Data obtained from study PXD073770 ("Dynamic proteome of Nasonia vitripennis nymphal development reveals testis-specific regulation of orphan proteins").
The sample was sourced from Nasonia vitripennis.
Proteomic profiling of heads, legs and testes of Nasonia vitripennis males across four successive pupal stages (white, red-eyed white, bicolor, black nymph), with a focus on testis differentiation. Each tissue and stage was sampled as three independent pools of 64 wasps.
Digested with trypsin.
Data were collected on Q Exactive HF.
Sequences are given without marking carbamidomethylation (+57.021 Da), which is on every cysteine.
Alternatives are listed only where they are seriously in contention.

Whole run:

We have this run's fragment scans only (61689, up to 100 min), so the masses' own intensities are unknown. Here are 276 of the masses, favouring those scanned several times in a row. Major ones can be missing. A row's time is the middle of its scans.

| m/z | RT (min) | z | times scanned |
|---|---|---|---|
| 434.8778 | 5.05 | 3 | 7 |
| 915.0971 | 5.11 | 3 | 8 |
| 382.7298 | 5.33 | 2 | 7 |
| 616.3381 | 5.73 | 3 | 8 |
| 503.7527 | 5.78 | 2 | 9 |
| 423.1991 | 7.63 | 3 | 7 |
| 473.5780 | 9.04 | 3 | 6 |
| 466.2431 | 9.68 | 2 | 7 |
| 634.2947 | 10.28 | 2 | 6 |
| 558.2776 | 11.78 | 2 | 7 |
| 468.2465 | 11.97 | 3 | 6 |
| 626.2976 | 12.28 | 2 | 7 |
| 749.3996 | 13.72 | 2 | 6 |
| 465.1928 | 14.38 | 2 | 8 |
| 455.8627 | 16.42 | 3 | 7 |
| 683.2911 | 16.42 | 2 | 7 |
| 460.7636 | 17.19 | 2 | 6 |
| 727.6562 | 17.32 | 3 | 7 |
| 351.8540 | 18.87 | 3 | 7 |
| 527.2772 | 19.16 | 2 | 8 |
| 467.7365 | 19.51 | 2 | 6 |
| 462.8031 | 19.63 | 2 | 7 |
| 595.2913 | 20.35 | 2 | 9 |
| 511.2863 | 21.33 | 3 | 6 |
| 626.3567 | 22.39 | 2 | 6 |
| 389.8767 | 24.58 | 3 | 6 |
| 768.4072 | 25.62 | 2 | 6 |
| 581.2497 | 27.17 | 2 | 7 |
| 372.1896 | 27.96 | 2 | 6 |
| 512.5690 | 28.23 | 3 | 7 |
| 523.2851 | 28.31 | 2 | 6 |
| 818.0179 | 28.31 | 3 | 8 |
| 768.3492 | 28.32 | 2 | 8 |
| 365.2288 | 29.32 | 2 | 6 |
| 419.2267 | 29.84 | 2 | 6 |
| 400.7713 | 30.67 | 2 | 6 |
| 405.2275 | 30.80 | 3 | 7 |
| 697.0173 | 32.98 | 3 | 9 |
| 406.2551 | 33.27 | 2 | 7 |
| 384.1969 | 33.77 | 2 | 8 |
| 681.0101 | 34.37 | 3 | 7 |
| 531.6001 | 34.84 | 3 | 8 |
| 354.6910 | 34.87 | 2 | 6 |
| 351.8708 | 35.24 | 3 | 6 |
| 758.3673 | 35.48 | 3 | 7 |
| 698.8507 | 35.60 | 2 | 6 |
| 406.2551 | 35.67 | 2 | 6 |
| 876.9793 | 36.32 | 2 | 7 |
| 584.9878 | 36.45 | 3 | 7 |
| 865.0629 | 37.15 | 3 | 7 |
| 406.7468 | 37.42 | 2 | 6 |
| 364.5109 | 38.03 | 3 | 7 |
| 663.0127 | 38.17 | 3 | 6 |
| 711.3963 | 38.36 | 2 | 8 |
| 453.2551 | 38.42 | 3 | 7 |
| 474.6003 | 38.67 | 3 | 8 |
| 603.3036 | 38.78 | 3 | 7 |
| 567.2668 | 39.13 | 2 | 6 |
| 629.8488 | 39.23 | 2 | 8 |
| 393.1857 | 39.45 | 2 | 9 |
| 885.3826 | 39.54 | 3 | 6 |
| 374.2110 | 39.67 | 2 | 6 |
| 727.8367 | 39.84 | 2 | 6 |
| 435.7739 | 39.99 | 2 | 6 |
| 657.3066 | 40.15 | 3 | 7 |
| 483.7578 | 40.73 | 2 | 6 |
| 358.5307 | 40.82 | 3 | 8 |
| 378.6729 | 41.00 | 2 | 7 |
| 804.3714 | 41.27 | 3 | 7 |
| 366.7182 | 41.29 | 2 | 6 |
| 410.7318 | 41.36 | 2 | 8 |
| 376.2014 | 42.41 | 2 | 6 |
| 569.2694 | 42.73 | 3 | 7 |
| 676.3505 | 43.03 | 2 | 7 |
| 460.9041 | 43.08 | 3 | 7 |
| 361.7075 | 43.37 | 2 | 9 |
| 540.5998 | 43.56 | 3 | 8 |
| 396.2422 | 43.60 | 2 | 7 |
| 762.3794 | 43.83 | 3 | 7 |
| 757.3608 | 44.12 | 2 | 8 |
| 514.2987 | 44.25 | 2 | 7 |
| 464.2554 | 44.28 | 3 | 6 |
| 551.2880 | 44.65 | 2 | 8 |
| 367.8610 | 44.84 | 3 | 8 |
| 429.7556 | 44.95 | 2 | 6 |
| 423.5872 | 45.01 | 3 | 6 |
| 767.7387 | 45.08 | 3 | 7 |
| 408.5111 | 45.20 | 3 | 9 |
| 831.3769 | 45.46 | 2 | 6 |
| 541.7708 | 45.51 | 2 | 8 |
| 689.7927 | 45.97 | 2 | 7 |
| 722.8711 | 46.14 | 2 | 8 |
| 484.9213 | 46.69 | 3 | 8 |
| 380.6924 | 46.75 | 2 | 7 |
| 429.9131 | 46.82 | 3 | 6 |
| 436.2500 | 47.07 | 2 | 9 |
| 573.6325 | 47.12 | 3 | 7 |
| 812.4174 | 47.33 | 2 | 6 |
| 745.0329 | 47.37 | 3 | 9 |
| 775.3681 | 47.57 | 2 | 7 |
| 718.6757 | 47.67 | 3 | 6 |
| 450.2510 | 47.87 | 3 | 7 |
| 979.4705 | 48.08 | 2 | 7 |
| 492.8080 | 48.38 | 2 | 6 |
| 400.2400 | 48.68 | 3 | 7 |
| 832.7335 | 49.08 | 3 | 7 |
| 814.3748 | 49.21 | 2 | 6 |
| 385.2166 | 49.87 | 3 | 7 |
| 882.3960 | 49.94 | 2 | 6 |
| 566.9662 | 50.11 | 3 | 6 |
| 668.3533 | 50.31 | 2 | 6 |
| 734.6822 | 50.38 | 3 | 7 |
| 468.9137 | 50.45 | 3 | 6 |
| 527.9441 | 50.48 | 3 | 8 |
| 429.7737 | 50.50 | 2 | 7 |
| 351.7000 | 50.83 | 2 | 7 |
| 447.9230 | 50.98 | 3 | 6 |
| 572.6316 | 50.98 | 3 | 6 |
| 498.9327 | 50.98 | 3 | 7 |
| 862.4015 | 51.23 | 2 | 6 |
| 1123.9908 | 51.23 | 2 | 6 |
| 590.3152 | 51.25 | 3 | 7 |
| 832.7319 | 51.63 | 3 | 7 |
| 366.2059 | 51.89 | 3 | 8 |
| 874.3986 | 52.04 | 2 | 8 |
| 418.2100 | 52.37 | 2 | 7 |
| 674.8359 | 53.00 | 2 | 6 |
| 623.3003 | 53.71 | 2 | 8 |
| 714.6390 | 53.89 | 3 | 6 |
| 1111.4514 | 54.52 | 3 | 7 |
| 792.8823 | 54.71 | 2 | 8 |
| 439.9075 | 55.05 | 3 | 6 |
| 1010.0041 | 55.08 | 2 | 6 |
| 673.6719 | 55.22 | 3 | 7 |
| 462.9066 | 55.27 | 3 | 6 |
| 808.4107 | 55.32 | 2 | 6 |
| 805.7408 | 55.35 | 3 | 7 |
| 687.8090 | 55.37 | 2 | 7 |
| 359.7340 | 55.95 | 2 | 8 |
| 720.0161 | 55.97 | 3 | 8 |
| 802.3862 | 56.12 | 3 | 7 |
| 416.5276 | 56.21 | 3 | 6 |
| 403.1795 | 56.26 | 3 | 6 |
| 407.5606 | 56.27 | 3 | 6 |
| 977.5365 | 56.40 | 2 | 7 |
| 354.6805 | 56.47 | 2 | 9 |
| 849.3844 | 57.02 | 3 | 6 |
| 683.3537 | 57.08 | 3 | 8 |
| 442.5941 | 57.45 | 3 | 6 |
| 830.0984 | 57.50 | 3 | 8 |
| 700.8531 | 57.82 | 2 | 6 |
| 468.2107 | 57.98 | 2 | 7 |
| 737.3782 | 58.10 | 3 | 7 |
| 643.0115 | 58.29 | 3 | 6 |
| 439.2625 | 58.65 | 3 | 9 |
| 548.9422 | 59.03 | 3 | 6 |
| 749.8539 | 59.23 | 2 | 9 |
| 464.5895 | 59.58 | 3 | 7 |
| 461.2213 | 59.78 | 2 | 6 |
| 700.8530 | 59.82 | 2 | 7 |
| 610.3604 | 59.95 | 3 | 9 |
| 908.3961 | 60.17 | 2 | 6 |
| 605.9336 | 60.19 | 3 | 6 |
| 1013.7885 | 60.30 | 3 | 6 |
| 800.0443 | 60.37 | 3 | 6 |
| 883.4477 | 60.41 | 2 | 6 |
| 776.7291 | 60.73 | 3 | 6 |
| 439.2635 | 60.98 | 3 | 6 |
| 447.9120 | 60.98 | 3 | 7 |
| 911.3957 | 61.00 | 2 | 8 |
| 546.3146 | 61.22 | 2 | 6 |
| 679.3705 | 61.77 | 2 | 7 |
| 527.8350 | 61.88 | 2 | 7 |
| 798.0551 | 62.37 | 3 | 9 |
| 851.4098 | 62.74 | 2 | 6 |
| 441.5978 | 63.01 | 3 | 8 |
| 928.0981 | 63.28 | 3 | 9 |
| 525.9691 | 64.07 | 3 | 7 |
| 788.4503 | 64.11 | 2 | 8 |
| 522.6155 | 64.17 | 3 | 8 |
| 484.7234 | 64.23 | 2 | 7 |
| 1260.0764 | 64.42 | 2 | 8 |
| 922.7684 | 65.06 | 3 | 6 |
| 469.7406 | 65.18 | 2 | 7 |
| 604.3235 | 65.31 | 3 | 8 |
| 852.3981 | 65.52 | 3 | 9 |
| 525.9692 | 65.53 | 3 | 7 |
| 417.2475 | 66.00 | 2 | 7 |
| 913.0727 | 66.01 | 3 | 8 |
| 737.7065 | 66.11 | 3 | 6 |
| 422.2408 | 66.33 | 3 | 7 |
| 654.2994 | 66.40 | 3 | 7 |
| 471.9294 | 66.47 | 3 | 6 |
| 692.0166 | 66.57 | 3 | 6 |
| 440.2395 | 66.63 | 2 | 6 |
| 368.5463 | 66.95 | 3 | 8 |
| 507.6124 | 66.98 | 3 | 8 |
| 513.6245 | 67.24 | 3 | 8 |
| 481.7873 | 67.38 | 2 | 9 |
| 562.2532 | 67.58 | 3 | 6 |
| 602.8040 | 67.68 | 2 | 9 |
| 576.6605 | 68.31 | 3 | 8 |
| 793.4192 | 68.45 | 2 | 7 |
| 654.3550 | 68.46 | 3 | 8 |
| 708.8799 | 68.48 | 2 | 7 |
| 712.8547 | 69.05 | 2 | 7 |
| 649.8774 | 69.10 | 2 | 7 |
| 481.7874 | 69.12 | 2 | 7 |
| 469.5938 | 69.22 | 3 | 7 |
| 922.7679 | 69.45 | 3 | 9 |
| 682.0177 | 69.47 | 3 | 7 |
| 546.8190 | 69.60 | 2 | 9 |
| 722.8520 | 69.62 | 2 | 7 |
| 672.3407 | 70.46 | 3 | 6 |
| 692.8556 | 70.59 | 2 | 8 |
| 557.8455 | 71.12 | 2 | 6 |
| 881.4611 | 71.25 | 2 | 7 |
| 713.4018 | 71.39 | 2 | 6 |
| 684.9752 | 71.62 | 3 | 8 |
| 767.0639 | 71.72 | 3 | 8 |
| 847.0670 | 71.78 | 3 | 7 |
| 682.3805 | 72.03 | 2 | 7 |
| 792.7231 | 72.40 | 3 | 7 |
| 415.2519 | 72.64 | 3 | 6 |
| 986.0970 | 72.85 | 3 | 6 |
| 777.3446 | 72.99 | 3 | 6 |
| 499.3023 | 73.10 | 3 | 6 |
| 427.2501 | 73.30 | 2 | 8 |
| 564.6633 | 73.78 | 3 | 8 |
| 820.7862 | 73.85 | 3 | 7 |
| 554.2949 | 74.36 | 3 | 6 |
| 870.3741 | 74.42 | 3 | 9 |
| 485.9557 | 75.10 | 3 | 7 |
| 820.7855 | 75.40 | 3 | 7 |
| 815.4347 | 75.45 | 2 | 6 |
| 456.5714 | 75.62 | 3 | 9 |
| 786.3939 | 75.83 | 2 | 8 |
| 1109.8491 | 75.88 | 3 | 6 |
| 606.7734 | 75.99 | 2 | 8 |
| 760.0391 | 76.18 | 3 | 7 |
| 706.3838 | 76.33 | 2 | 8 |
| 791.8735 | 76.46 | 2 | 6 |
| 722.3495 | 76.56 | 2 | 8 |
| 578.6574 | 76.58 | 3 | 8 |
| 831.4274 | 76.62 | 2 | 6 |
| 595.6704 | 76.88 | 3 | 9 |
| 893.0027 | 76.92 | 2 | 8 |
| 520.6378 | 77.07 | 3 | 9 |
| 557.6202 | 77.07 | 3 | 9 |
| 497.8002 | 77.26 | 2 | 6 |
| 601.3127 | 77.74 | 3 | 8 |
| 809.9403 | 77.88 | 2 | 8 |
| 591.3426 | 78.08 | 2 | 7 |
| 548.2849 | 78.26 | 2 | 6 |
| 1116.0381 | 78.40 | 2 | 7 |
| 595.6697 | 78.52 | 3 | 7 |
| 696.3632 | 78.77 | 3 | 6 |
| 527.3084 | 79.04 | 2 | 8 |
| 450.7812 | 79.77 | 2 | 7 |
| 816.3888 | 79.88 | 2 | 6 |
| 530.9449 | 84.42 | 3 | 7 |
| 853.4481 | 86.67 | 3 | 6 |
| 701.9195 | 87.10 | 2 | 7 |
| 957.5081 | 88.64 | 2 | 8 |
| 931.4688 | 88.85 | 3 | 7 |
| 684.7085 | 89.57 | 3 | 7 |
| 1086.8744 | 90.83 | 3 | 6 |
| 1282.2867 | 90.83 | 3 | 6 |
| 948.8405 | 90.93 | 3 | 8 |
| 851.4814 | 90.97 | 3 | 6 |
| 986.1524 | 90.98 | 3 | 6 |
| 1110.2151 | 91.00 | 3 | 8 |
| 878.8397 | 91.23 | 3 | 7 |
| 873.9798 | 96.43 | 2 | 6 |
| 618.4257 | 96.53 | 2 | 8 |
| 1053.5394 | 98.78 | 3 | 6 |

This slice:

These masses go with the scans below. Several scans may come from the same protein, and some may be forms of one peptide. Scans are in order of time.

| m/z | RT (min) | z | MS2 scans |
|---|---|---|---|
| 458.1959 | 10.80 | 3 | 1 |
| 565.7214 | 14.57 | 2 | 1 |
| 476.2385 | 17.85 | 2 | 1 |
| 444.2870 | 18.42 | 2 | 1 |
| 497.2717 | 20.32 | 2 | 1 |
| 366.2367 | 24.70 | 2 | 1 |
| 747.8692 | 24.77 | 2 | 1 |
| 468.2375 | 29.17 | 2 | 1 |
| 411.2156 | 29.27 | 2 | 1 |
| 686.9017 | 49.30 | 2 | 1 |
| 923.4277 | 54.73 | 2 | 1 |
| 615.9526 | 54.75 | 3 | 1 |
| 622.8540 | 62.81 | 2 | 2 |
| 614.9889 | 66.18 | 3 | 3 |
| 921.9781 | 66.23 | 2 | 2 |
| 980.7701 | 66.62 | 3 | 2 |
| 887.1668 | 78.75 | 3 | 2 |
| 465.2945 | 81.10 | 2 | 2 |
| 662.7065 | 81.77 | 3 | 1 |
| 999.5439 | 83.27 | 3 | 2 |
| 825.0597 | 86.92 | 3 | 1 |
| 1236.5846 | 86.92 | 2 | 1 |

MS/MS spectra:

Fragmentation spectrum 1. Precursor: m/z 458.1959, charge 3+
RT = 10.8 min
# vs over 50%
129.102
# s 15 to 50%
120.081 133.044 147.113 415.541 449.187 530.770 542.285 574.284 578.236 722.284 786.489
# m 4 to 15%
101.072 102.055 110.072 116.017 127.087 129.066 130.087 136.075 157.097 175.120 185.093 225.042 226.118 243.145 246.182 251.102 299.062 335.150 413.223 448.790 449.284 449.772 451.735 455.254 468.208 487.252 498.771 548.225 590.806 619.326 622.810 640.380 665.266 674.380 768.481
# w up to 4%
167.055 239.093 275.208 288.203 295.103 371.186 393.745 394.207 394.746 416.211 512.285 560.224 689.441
Annotated peaks: y(1) +R 175.120 | y(2) +C 335.150 | y(3) +N 449.187 | y(4) +E 578.236 | y(5) +S 665.266 | y(6) +G 722.284 | b(2) +NK 243.145 | y(4)-18 560.224 | b(2)-17 226.118 | imm. E 102.055 | imm. F 120.081 | imm. C(cam) 133.044
Match: NKTFCGSENCR (very strong)

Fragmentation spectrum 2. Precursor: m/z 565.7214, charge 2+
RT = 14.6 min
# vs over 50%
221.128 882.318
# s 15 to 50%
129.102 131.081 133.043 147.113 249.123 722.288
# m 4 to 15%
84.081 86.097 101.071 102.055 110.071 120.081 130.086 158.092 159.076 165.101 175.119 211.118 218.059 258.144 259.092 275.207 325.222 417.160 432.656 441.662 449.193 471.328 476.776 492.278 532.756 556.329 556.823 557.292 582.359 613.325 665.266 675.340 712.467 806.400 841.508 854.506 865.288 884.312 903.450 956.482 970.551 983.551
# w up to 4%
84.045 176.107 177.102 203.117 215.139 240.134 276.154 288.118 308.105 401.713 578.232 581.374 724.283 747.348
Against scan 1, the neutral mass is about 242.14 Da lighter. Recurring here: that scan's y(1), y(3), y(4), y(5) and y(6).
Annotated peaks: y(1) +R 175.119 | y(3) +NC 449.193 | y(4) +E 578.232 | y(5) +S 665.266 | y(6) +G 722.288 | y(7) +C 882.318 | y(7)^2 441.662 | b(2) +TF 249.123 | y(1)-17 158.092 | y(7)-17 865.288 | y(7)-18^2 432.656 | a(2) 221.128 | int(CG) 218.059 | int(FC) 308.105 | imm. E-18 84.045 | imm. E 102.055 | imm. F 120.081 | imm. C(cam) 133.043
Match: TFCGSENCR (very strong)

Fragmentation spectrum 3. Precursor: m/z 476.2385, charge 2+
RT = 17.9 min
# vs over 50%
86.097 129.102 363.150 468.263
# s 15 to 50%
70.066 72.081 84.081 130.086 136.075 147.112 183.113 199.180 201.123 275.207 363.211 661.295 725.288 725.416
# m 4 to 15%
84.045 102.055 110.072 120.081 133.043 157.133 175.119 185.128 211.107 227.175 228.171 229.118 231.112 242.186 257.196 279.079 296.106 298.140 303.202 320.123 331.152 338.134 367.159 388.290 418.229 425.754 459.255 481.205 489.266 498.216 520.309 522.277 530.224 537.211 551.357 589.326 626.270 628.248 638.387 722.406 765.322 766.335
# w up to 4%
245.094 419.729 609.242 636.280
Annotated peaks: y(1) +K 147.112 | y(4) +SSC 481.205 | y(6) +PM(+15.99) 725.288 | y(6)^2 363.150 | b(2) +IL 227.175 | y(1)-18 129.102 | y(1)-17 130.086 | y(6)-64 661.295 | y(6)-64^2 331.152 | a(2) 199.180 | imm. P 70.066 | imm. K-17 84.081 | imm. L/I 86.097 | imm. C(cam) 133.043
Match: ILPM(+15.99)SSCK (strong)

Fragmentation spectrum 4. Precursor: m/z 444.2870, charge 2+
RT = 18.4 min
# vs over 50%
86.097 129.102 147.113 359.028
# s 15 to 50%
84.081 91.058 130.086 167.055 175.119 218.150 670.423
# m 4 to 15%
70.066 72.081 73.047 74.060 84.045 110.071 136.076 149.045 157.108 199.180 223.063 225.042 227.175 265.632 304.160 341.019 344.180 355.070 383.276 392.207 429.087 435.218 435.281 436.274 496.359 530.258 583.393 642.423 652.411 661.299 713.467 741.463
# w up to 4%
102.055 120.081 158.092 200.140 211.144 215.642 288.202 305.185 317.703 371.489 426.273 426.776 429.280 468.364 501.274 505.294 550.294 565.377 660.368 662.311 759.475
Annotated peaks: y(1) +K 147.113 | y(2) +A 218.150 | y(3) +S 305.185 | y(4) +S 392.207 | y(5) +L 505.294 | b(3) +RII 383.276 | b(4) +L 496.359 | b(5) +S 583.393 | b(6) +S 670.423 | b(7) +A 741.463 | y(1)-18 129.102 | y(1)-17 130.086 | y(2)-18 200.140 | b(5)-18 565.377 | b(6)-18 652.411 | a(4) 468.364 | a(7) 713.467 | precursor-18^2 435.281 | imm. K-17 84.081 | imm. L/I 86.097
Match: RIILSSAK (very strong)

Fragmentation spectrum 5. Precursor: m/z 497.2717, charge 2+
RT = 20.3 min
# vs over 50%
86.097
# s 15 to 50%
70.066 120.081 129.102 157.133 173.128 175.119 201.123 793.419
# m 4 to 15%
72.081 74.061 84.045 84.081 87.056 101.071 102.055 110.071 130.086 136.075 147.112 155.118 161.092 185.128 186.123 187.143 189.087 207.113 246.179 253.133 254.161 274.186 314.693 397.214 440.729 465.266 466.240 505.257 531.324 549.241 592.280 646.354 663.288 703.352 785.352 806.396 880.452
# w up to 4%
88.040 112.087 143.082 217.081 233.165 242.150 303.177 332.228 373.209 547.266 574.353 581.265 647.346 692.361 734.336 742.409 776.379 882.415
Annotated peaks: y(1) +K 147.112 | y(3) +GK 332.228 | y(5) +AQ 531.324 | y(6) +D 646.354 | y(7) +F 793.419 | y(7)^2 397.214 | y(8) +S 880.452 | y(8)^2 440.729 | b(2) +LS 201.123 | y(1)-18 129.102 | y(1)-17 130.086 | a(2) 173.128 | int(GK) 186.123 | imm. Q-17 84.045 | imm. K-17 84.081 | imm. L/I 86.097 | imm. D 88.040 | imm. Q 101.071 | imm. F 120.081
Match: LSFDAQGKK (very strong)

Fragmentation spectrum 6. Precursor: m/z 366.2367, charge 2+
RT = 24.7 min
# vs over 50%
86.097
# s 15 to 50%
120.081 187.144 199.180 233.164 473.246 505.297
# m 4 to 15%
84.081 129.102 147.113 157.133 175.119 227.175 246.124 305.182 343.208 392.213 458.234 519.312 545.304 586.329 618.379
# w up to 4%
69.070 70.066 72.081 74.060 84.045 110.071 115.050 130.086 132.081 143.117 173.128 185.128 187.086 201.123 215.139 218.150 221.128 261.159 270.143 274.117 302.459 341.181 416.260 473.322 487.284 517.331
Against scan 4, the neutral mass is about 156.10 Da lighter. Shared peaks include scan 4's y(1), y(2), y(3), y(4) and y(5). Shifted by that mass: scan 4's b(3) to 227.175 (b(2) here).
Annotated peaks: y(1) +K 147.113 | y(2) +A 218.150 | y(3) +S 305.182 | y(4) +S 392.213 | y(5) +L 505.297 | y(6) +I 618.379 | b(2) +II 227.175 | y(1)-18 129.102 | y(1)-17 130.086 | y(2)-17 201.123 | y(5)-18 487.284 | a(2) 199.180 | imm. K-17 84.081 | imm. L/I 86.097
Match: IILSSAK (very strong)

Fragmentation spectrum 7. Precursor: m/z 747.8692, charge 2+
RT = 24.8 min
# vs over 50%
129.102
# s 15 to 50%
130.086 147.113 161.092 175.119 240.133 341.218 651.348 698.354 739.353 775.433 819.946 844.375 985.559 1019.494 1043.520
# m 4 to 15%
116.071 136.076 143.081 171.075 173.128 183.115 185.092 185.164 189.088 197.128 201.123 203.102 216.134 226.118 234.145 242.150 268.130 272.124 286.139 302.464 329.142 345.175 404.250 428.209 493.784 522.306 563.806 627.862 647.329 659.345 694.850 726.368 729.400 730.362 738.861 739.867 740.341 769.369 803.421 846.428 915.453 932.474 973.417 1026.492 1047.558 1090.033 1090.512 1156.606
Annotated peaks: -
Match: not identified

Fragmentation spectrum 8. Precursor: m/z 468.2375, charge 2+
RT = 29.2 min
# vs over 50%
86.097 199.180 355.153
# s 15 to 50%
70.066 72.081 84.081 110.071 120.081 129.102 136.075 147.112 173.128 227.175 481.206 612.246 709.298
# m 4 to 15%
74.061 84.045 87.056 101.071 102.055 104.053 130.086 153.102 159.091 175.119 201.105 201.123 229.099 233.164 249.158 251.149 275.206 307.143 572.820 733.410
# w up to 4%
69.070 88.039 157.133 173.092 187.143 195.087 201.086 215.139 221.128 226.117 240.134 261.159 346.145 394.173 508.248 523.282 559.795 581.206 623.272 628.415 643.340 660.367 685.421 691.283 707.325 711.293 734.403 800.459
Relative to scan 3, the neutral mass is about 16.00 Da lighter. Recurring here: scan 3's b(2), y(1) and y(4). Moved by the same mass, divided by the ion's charge: scan 3's y(6) to 709.298, y(6)^2 to 355.153.
Annotated peaks: y(1) +K 147.112 | y(2) +C 307.143 | y(3) +S 394.173 | y(4) +S 481.206 | y(5) +M 612.246 | y(6) +P 709.298 | y(6)^2 355.153 | b(2) +IL 227.175 | y(1)-18 129.102 | y(1)-17 130.086 | y(6)-18 691.283 | y(6)-18^2 346.145 | a(2) 199.180 | int(PM-28) 201.105 | int(PM) 229.099 | imm. P 70.066 | imm. K-17 84.081 | imm. L/I 86.097 | imm. M 104.053
Match: ILPMSSCK (very strong)

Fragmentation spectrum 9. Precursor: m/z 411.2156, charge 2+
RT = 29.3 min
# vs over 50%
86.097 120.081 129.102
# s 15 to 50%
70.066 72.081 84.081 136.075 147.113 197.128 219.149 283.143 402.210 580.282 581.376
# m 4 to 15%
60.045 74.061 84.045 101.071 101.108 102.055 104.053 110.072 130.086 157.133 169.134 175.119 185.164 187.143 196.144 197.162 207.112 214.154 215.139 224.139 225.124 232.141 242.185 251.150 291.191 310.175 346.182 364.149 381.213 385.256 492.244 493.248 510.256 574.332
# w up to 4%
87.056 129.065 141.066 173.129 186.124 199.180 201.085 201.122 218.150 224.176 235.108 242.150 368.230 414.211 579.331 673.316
Annotated peaks: y(1) +R 175.119 | y(2) +G 232.141 | y(3) +N 346.182 | y(4) +F 493.248 | y(5) +S 580.282 | b(2) +QL 242.150 | b(2)-18 224.139 | b(2)-17 225.124 | a(1) 101.071 | a(2) 214.154 | precursor-18^2 402.210 | imm. S 60.045 | imm. Q-17 84.045 | imm. L/I 86.097 | imm. N 87.056 | imm. F 120.081
Match: QLSFNGR (very strong)

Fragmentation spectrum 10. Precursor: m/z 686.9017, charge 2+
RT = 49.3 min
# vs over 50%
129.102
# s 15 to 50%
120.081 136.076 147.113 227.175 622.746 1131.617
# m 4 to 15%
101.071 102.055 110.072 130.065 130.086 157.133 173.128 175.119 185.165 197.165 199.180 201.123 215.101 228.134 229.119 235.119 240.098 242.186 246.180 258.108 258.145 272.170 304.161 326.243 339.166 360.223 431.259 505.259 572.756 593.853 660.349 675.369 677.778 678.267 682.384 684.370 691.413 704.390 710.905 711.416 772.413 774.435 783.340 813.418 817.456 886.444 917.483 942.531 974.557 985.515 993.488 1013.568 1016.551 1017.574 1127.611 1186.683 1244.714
Annotated peaks: y(1) +K 147.113 | y(2) +V 246.180 | y(3) +N 360.223 | y(4) +A 431.259 | y(6) +FL 691.413 | y(9) +PTQ 1017.574 | y(11) +GG 1131.617 | y(12) +I 1244.714 | b(2) +KI 242.186 | b(7) 682.384 | b(9) +FL 942.531 | b(10) +A 1013.568 | b(11) +N 1127.611 | y(1)-18 129.102 | y(1)-17 130.086 | int(IGG) 228.134 | imm. Q 101.071 | imm. F 120.081
Match: KIGGPTQFLANVK (very strong)

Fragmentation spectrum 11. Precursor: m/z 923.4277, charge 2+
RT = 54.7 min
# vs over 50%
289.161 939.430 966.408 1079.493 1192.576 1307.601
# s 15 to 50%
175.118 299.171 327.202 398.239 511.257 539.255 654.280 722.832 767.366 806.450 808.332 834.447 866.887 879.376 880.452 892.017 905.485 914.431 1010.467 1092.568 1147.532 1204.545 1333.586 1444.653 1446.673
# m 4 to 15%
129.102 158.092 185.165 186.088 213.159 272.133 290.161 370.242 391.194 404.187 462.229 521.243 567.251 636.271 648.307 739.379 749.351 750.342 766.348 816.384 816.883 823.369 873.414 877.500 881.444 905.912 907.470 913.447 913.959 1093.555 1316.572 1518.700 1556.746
Annotated peaks: y(1) +R 175.118 | y(3) +SE 391.194 | y(4) +A 462.229 | y(5) +W 648.307 | y(6) +C 808.332 | y(7) +A 879.376 | y(8) +S 966.408 | y(9) +L 1079.493 | y(10) +L 1192.576 | y(11) +D 1307.601 | y(12) +H 1444.653 | y(12)^2 722.832 | y(13)^2 +S 766.348 | y(14)^2 +N 823.369 | y(15)^2 +S 866.887 | b(5) 539.255 | b(6) +D 654.280 | b(7) +L 767.366 | b(8) +L 880.452 | y(1)-17 158.092 | b(5)-18 521.243 | b(6)-18 636.271 | b(7)-18 749.351 | b(7)-17 750.342 | a(5) 511.257 | precursor-18^2 914.431
Match: LSNSHDLLSACWASER (very strong)
Probably co-isolated: VLNAIEGHAPFQYDNR (2+), giving b(2) 213.159 | y(2) 289.161 | b(3) 327.202 | b(4) 398.239 | y(3) 404.187 | y(4) 567.251 | b(8) 834.447 | b(9) 905.485 | y(7) 939.430 | y(8) 1010.467 | y(9) 1147.532 | y(10) 1204.545 | y(11) 1333.586 | y(12) 1446.673

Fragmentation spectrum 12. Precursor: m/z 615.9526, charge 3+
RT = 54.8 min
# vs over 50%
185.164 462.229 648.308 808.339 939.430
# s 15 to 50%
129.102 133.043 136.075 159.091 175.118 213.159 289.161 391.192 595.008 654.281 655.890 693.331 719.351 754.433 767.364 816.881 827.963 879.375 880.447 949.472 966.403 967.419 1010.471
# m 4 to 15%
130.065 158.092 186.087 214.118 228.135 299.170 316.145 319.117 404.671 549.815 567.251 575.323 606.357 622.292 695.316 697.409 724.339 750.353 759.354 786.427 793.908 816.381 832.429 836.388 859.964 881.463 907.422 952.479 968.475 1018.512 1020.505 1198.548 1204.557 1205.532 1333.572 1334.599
Same neutral mass as scan 11, at another charge and at about the same time. Recurring here: that scan's b(8), y(1), y(3), y(4), y(5), y(6), y(7) and y(8).
Annotated peaks: y(1) +R 175.118 | y(3) +SE 391.192 | y(4) +A 462.229 | y(5) +W 648.308 | y(6) +C 808.339 | y(6)^2 404.671 | y(7) +A 879.375 | y(8) +S 966.403 | b(6) 654.281 | b(7) +L 767.364 | b(8) +L 880.447 | b(11) +SAC 1198.548 | y(1)-17 158.092 | y(5)-17^2 316.145 | b(9)-18 949.472 | b(10)-18 1020.505 | imm. C(cam) 133.043 | imm. W 159.091
Match: LSNSHDLLSACWASER (strong)

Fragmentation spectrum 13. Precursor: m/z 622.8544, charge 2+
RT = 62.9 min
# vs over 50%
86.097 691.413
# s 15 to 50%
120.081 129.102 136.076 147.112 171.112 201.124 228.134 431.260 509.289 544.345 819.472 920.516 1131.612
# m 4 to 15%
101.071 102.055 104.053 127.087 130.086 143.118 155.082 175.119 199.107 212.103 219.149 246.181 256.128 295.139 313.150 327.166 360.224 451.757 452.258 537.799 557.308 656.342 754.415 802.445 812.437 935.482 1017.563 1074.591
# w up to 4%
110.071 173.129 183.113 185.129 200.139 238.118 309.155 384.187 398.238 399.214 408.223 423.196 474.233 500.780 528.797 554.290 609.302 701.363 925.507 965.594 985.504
Against scan 10, this peptide measures about 128.09 Da lighter. The peaks in common include scan 10's y(1), y(2), y(3), y(4), y(6), y(9) and y(11). Shifted by that mass: that scan's b(7) to 554.290 (b(6) here).
Annotated peaks: y(1) +K 147.112 | y(2) +V 246.181 | y(3) +N 360.224 | y(4) +A 431.260 | y(5) +L 544.345 | y(6) +F 691.413 | y(7) +Q 819.472 | y(8) +T 920.516 | y(9) +P 1017.563 | y(9)^2 509.289 | y(10) +G 1074.591 | y(10)^2 537.799 | y(11) +G 1131.612 | b(2) +IG 171.112 | b(3) +G 228.134 | b(6) +PTQ 554.290 | b(7) +F 701.363 | y(1)-18 129.102 | y(1)-17 130.086 | y(7)-17 802.445 | y(8)-18^2 451.757 | y(9)-17^2 500.780 | y(10)-18^2 528.797 | y(11)-18^2 557.308 | b(5)-18 408.223 | a(2) 143.118 | a(3) 200.139 | int(GP-28) 127.087 | int(GP) 155.082 | int(LA) 185.129 | int(PT) 199.107 | int(GGP) 212.103 | int(GPT-18) 238.118 | int(GPT) 256.128 | int(PTQ-18) 309.155 | int(GGPT) 313.150 | int(PTQ) 327.166 | int(GPTQ) 384.187 | int(LANV) 398.238 | int(PTQF) 474.233 | imm. L/I 86.097 | imm. Q 101.071 | imm. F 120.081
Match: IGGPTQFLANVK (very strong)

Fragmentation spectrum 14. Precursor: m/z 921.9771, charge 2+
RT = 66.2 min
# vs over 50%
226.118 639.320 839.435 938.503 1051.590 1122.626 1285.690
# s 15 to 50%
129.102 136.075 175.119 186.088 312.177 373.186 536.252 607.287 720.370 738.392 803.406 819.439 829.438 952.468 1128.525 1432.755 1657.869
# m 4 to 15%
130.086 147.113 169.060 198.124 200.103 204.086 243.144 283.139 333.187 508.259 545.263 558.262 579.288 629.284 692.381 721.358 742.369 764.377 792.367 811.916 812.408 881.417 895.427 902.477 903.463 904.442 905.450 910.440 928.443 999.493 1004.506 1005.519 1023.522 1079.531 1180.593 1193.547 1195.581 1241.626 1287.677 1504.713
Annotated peaks: y(1) +R 175.119 | y(2) +H 312.177 | y(5) +PTE 639.320 | y(6) +V 738.392 | y(7) +T 839.435 | y(8) +V 938.503 | y(9) +L 1051.590 | y(10) +A 1122.626 | y(11) +Y 1285.690 | y(12) +F 1432.755 | y(14) +PQ 1657.869 | y(14)^2 829.438 | b(2) +GQ 186.088 | b(3) +P 283.139 | b(5) +QF 558.262 | b(7) +YA 792.367 | b(8) +L 905.450 | y(6)-17 721.358 | b(2)-17 169.060 | a(7) 764.377 | int(QP-28) 198.124 | int(QP) 226.118 | int(PQF) 373.186 | int(PQFY) 536.252 | int(PQFYA) 607.287 | int(PQFYAL) 720.370 | imm. Y 136.075
Match: GQPQFYALVTVPTEHR (very strong)

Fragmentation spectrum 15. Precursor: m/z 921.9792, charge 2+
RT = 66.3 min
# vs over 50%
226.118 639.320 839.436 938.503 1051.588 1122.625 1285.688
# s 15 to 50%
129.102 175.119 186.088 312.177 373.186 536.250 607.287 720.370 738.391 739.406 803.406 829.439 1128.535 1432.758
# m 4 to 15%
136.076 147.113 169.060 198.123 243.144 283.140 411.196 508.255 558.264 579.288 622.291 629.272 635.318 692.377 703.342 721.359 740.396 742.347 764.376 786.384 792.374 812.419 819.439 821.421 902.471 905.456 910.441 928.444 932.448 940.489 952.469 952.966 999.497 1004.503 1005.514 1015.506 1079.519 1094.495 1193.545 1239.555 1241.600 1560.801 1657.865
The same precursor as scan 14 and at about the same time. Shared peaks include scan 14's y(7), y(8), y(9), y(10), y(11), y(12), y(14) and y(14)^2.
Annotated peaks: y(1) +R 175.119 | y(2) +H 312.177 | y(5) +PTE 639.320 | y(6) +V 738.391 | y(7) +T 839.436 | y(8) +V 938.503 | y(9) +L 1051.588 | y(10) +A 1122.625 | y(11) +Y 1285.688 | y(12) +F 1432.758 | y(13) +Q 1560.801 | y(14) +P 1657.865 | y(14)^2 829.439 | b(2) +GQ 186.088 | b(3) +P 283.140 | b(4) +Q 411.196 | b(5) +F 558.264 | b(7) +YA 792.374 | b(8) +L 905.456 | y(5)-17 622.291 | y(6)-17 721.359 | y(7)-18 821.421 | b(2)-17 169.060 | a(7) 764.376 | int(QP-28) 198.123 | int(QP) 226.118 | int(PQF) 373.186 | int(PQFY) 536.250 | int(PQFYA) 607.287 | int(PQFYAL) 720.370 | imm. Y 136.076
Match: GQPQFYALVTVPTEHR (very strong)
Probably co-isolated: AYHEQLSVAEITNACFEPANQM(+15.99)VK (3+), giving y(1) 147.113 | y(5) 635.318 | b(6) 742.347 | y(7) 803.406 | b(8) 928.444 | y(8) 932.448 | y(9) 1079.519 | b(10) 1128.535 | y(10) 1239.555

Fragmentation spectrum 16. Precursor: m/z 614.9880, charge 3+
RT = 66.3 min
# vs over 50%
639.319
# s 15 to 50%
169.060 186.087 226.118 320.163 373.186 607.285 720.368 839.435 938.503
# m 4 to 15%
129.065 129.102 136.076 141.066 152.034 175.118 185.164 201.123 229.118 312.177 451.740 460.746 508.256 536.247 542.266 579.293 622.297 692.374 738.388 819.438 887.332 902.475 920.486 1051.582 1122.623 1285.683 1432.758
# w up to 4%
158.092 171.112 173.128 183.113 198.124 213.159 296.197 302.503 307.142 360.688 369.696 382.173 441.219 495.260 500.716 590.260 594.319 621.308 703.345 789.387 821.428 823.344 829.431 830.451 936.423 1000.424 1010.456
The same neutral mass as scan 15, in a different charge state and at about the same time. The peaks in common include that scan's y(6), y(7), y(8), y(9), y(10), y(11), y(12) and y(14)^2.
Annotated peaks: y(1) +R 175.118 | y(2) +H 312.177 | y(3) +E 441.219 | y(4) +T 542.266 | y(5) +P 639.319 | y(5)^2 320.163 | y(6) +V 738.388 | y(6)^2 369.696 | y(7) +T 839.435 | y(8) +V 938.503 | y(9) +L 1051.582 | y(10) +A 1122.623 | y(11) +Y 1285.683 | y(12) +F 1432.758 | y(14)^2 +PQ 829.431 | b(2) +GQ 186.087 | y(5)-18 621.308 | y(5)-17 622.297 | y(6)-18^2 360.688 | y(7)-18 821.428 | y(8)-18 920.486 | y(8)-18^2 460.746 | b(2)-17 169.060 | a(2) 158.092 | int(VT-28) 173.128 | int(VT-18) 183.113 | int(LV-28) 185.164 | int(QP-28) 198.124 | int(VT) 201.123 | int(LV) 213.159 | int(QP) 226.118 | int(PQF) 373.186 | int(FYA) 382.173 | int(FYAL) 495.260 | int(PQFY) 536.247 | int(PQFYA) 607.285 | int(PQFYAL) 720.368 | imm. Y 136.076
Match: GQPQFYALVTVPTEHR (very strong)

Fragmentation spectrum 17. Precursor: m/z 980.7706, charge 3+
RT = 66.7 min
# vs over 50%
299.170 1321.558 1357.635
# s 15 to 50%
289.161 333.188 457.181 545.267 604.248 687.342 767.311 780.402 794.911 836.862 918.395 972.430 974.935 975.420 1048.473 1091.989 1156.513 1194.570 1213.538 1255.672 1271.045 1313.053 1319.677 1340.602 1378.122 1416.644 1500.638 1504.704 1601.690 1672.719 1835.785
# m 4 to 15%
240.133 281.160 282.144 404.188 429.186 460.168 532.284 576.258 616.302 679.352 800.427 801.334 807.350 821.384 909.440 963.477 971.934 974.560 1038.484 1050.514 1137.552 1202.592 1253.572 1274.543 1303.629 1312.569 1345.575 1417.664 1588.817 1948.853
Annotated peaks: y(2) +NR 289.161 | y(3) +D 404.188 | y(4) +K 532.284 | y(5) +F 679.352 | y(6) +T 780.402 | y(7) +E 909.440 | y(8) +E 1038.484 | y(10) +SQ 1253.572 | y(11) +S 1340.602 | y(12) +C 1500.638 | y(13) +T 1601.690 | y(14) +A 1672.719 | y(14)^2 836.862 | y(15) +Y 1835.785 | y(15)^2 918.395 | y(16) +L 1948.853 | y(16)^2 974.935 | y(17)^2 +F 1048.473 | y(18)^2 +S 1091.989 | y(19)^2 +E 1156.513 | y(20)^2 +N 1213.538 | y(21)^2 +D 1271.045 | y(22)^2 +T 1321.558 | y(23)^2 +I 1378.122 | b(3) +NAI 299.170 | y(22)-18^2 1312.569 | y(22)-17^2 1313.053 | b(3)-18 281.160 | b(3)-17 282.144 | int(TDNE) 460.168
Match: NAITDNESFLYATCSSQEETFKDNR (very strong)
Probably co-isolated: DFGHFYGSSYIAAPDGTR (2+), giving y(3) 333.188 | b(4) 457.181 | y(5) 545.267 | b(5) 604.248 | y(6) 616.302 | y(7) 687.342 | b(6) 767.311 | y(8) 800.427 | y(10) 1050.514 | y(11) 1137.552 | y(12) 1194.570 | b(11) 1274.543 | b(12) 1345.575 | y(13) 1357.635 | y(14) 1504.704

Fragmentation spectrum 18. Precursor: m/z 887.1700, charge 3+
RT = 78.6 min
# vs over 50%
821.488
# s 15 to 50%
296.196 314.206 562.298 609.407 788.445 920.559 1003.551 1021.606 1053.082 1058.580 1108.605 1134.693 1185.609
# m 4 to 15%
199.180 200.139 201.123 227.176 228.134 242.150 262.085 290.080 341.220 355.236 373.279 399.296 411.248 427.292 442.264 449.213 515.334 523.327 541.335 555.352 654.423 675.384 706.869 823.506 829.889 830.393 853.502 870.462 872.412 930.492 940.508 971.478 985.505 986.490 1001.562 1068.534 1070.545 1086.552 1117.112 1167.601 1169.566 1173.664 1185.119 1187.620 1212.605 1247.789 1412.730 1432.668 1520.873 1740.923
Annotated peaks: y(3) +IIK 373.279 | y(5) +HV 609.407 | y(7) +PD 821.488 | y(7)^2 411.248 | y(8) +V 920.559 | y(9) +T 1021.606 | y(10) +L 1134.693 | y(11) +L 1247.789 | y(14) +GSE 1520.873 | y(16)^2 +GK 853.502 | y(19)^2 +GQD 1003.551 | y(20)^2 +V 1053.082 | y(21)^2 +Q 1117.112 | y(22)^2 +L 1173.664 | b(2) +LS 201.123 | b(3) +L 314.206 | b(4) +L 427.292 | b(5) +Q 555.352 | b(6) +V 654.423 | b(14) 1412.730 | b(14)^2 706.869 | y(21)-17^2 1108.605 | b(3)-18 296.196 | a(4) 399.296 | int(LL-28) 199.180 | int(QV-28) 200.139 | int(LL) 227.176 | int(QV) 228.134 | int(LQ) 242.150 | int(LQV) 341.220 | int(LLQ) 355.236 | int(SLLQ) 442.264 | int(VPDH) 449.213 | int(PDHVI) 562.298 | int(PDHVII) 675.384
Match: LSLLQVGQDGKGSELLTVPDHVIIK (very strong)
Probably co-isolated: CETQVYHPNIDLEGNVCLNILR (3+), giving b(2) 290.080 | y(4) 515.334 | y(6) 788.445 | y(8) 1001.562 | y(9) 1058.580 | y(10) 1187.620

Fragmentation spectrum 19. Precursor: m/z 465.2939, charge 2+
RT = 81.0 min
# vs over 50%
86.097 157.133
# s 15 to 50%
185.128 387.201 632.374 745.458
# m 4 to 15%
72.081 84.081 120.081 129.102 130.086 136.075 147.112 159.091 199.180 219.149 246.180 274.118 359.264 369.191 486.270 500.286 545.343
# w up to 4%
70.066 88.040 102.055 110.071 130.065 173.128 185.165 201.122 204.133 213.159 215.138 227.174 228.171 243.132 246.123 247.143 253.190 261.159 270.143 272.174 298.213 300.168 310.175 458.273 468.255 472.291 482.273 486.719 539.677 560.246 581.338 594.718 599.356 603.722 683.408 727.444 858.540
Annotated peaks: y(1) +K 147.112 | y(2) +V 246.180 | y(3) +L 359.264 | y(4) +W 545.343 | y(5) +S 632.374 | y(6) +L 745.458 | y(7) +L 858.540 | b(2) +AL 185.128 | b(3) +L 298.213 | y(1)-18 129.102 | y(1)-17 130.086 | y(2)-18 228.171 | y(6)-18 727.444 | a(2) 157.133 | int(LS-28) 173.128 | int(LV-28) 185.165 | int(LL-28) 199.180 | int(LS) 201.122 | int(LV) 213.159 | int(LL) 227.174 | int(SW-28) 246.123 | int(WL-28) 272.174 | int(SW) 274.118 | int(WL) 300.168 | int(LSW-18) 369.191 | int(LSW) 387.201 | int(SWLV) 486.270 | int(LLSW) 500.286 | imm. V 72.081 | imm. K-17 84.081 | imm. L/I 86.097 | imm. W 159.091
Match: ALLSWLVK (very strong)

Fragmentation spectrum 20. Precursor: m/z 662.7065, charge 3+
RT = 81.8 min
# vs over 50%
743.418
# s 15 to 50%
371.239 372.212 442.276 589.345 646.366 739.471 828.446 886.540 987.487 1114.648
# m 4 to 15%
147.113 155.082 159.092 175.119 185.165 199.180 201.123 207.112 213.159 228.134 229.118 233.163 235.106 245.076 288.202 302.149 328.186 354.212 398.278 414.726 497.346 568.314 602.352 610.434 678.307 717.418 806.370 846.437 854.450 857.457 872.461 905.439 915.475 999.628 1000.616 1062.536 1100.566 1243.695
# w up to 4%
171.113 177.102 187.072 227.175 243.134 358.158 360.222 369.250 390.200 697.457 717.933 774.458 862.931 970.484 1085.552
Annotated peaks: y(1) +R 175.119 | y(3) +PV 371.239 | y(4) +A 442.276 | y(5) +F 589.345 | y(6) +G 646.366 | y(7) +P 743.418 | y(7)^2 372.212 | y(8) +E 872.461 | y(9) +D 987.487 | y(10) +I 1100.566 | b(4) 398.278 | b(5) +V 497.346 | b(6) +L 610.434 | b(7) +E 739.471 | b(8) +F 886.540 | b(9) +I 999.628 | b(10) +D 1114.648 | b(11) +E 1243.695 | y(3)-17 354.212 | y(8)-18 854.450 | int(PG) 155.082 | int(LG) 171.113 | int(VL-28) 185.165 | int(ID-28) 201.123 | int(VL) 213.159 | int(ID) 229.118 | int(LE) 243.134 | int(DE) 245.076 | int(PGF) 302.149 | int(IDE) 358.158 | int(LGVV) 369.250 | int(LEF) 390.200
Match: KLGVVLEFIDEPGFAPVR (very strong)

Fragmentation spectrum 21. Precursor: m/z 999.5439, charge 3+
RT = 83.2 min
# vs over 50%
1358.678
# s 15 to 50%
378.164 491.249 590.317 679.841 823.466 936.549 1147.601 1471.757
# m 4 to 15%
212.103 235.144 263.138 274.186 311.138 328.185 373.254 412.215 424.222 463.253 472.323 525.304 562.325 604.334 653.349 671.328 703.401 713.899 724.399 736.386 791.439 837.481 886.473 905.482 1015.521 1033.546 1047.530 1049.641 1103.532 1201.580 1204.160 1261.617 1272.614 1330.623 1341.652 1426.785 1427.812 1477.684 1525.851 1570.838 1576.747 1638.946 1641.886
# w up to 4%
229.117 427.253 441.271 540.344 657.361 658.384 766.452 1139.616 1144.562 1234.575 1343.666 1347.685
Annotated peaks: y(2) +VR 274.186 | y(3) +V 373.254 | y(4) +V 472.323 | y(7) +GFD 791.439 | y(8) +N 905.482 | y(9) +Q 1033.546 | y(11) +NN 1261.617 | y(12) +P 1358.678 | y(12)^2 679.841 | y(13) +L 1471.757 | y(13)^2 736.386 | y(14) +V 1570.838 | y(15) +A 1641.886 | y(22)^2 1204.160 | b(2) +YV 263.138 | b(3) +D 378.164 | b(4) +L 491.249 | b(5) +V 590.317 | b(6) +L 703.401 | b(13) 1426.785 | b(13)^2 713.899 | b(14) +V 1525.851 | b(15) +L 1638.946 | y(9)-18 1015.521 | y(12)-17 1341.652 | y(12)-17^2 671.328 | a(2) 235.144 | a(4) 463.253 | a(5) 562.325 | int(PN) 212.103 | int(DL) 229.117 | int(VDL) 328.185 | int(PADK) 412.215 | int(VDLV) 427.253 | int(DLVL) 441.271 | int(PADKL) 525.304
Match: YVDLVLPADKLQAVLPNNQNGFDVVVR (very strong)

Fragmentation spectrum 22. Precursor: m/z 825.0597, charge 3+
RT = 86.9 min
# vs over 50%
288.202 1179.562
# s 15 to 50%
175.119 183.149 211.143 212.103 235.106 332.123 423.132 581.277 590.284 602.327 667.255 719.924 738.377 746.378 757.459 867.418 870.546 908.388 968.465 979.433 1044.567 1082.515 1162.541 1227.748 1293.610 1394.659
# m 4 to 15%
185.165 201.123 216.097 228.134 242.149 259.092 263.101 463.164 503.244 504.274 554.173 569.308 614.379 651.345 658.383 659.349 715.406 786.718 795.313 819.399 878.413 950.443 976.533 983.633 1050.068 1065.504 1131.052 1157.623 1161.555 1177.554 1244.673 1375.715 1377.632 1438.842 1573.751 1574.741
Annotated peaks: y(1) +R 175.119 | y(2) +L 288.202 | y(4) +TD 504.274 | y(5) +F 651.345 | y(6) +S 738.377 | y(7) +E 867.418 | y(8) +T 968.465 | y(9) +N 1082.515 | y(10)^2 +P 590.284 | y(12) +TN 1394.659 | b(2) +DF 263.101 | b(3) +C 423.132 | b(4) +M 554.173 | b(5) +L 667.255 | b(6) +Q 795.313 | b(7) +L 908.388 | b(8) +A 979.433 | b(10) +VT 1179.562 | b(11) +N 1293.610 | y(8)-18 950.443 | y(10)-18^2 581.277 | y(12)-17 1377.632 | b(10)-18 1161.555 | a(2) 235.106 | int(VT) 201.123 | int(NP) 212.103 | int(TN) 216.097 | int(LQ) 242.149
Match: DFCMLQLAVTNPNTESFTDLR selected as M+1 (very strong)

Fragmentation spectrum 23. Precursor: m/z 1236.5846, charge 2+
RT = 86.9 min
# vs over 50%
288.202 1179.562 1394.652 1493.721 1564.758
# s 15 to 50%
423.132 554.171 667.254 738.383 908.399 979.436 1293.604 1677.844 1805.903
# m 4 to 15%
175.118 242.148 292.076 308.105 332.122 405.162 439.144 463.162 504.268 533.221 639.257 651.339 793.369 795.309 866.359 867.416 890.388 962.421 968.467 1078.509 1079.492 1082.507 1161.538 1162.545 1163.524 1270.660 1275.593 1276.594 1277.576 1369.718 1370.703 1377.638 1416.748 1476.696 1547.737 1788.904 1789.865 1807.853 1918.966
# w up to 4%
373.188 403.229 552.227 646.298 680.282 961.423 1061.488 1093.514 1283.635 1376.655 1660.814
Annotated peaks: y(1) +R 175.118 | y(2) +L 288.202 | y(3) +D 403.229 | y(5) +FT 651.339 | y(6) +S 738.383 | y(7) +E 867.416 | y(8) +T 968.467 | y(9) +N 1082.507 | y(12) +TNP 1394.652 | y(13) +V 1493.721 | y(14) +A 1564.758 | y(15) +L 1677.844 | y(16) +Q 1805.903 | y(17) +L 1918.966 | b(3) +DFC 423.132 | b(4) +M 554.171 | b(5) +L 667.254 | b(6) +Q 795.309 | b(7) +L 908.399 | b(8) +A 979.436 | b(9) +V 1078.509 | b(10) +T 1179.562 | b(11) +N 1293.604 | y(12)-18 1376.655 | y(12)-17 1377.638 | y(13)-17 1476.696 | y(14)-17 1547.737 | y(15)-17 1660.814 | b(7)-18 890.388 | b(8)-18 961.423 | b(8)-17 962.421 | b(9)-17 1061.488 | b(10)-18 1161.538 | b(11)-18 1275.593 | a(5) 639.257 | int(LQ) 242.148 | int(CM) 292.076 | int(FC) 308.105 | int(MLQ) 373.188 | int(CML) 405.162 | int(FCM) 439.144 | int(CMLQ) 533.221 | int(FCML) 552.227 | b(10)-18 iso1 1162.545 | b(11)-18 iso1 1276.594
Match: DFCMLQLAVTNPNTESFTDLR (very strong)

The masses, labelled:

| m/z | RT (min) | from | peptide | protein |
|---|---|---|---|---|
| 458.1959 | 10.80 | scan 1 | NKTFCGSENCR | Uncharacterized protein (A0A7M7H1W5) |
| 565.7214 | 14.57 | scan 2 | TFCGSENCR | Uncharacterized protein (A0A7M7H1W5) |
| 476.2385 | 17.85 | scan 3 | ILPM(+15.99)SSCK | Uncharacterized protein (A0A7M7H1W5) |
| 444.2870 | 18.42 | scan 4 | RIILSSAK | Uncharacterized protein (A0A7M7H1W5) |
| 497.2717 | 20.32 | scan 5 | LSFDAQGKK | Uncharacterized protein (A0A7M7H1W5) |
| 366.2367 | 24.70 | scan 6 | IILSSAK | Uncharacterized protein (A0A7M7H1W5) |
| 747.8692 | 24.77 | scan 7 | unassigned | - |
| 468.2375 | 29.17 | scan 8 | ILPMSSCK | Uncharacterized protein (A0A7M7H1W5) |
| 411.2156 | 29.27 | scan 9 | QLSFNGR | Uncharacterized protein (A0A7M7H1W5) |
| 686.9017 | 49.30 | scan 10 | KIGGPTQFLANVK | Uncharacterized protein (A0A7M7H1W5) |
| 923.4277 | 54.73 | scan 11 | LSNSHDLLSACWASER | Uncharacterized protein (A0A7M7H1W5) |
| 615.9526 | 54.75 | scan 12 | LSNSHDLLSACWASER | Uncharacterized protein (A0A7M7H1W5) |
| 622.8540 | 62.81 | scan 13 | IGGPTQFLANVK | Uncharacterized protein (A0A7M7H1W5) |
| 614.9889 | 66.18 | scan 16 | GQPQFYALVTVPTEHR | Uncharacterized protein (A0A7M7H1W5) |
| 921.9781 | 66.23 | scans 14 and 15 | GQPQFYALVTVPTEHR | Uncharacterized protein (A0A7M7H1W5) |
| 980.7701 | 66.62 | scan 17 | NAITDNESFLYATCSSQEETFKDNR | Uncharacterized protein (A0A7M7H1W5) |
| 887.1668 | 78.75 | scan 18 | LSLLQVGQDGKGSELLTVPDHVIIK | Uncharacterized protein (A0A7M7H1W5) |
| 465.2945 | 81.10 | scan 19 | ALLSWLVK | Uncharacterized protein (A0A7M7H1W5) |
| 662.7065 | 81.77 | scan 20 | KLGVVLEFIDEPGFAPVR | Uncharacterized protein (A0A7M7H1W5) |
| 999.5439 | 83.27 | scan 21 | YVDLVLPADKLQAVLPNNQNGFDVVVR | Uncharacterized protein (A0A7M7H1W5) |
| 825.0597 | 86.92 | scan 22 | DFCMLQLAVTNPNTESFTDLR selected as M+1 | Uncharacterized protein (A0A7M7H1W5) |
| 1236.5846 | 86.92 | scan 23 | DFCMLQLAVTNPNTESFTDLR | Uncharacterized protein (A0A7M7H1W5) |

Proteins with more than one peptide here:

- Scans 1, 2, 3, 4, 5, 6, 8, 9, 10, 11, 12, 13, 14, 15, 16, 17, 18, 19, 20, 21, 22 and 23: 17 peptides of Uncharacterized protein (100115831, A0A7M7H1W5). These scans cover residues 40-79, 97-117, 126-133, 146-212, 230-286 and 301-318 of its 436 residues.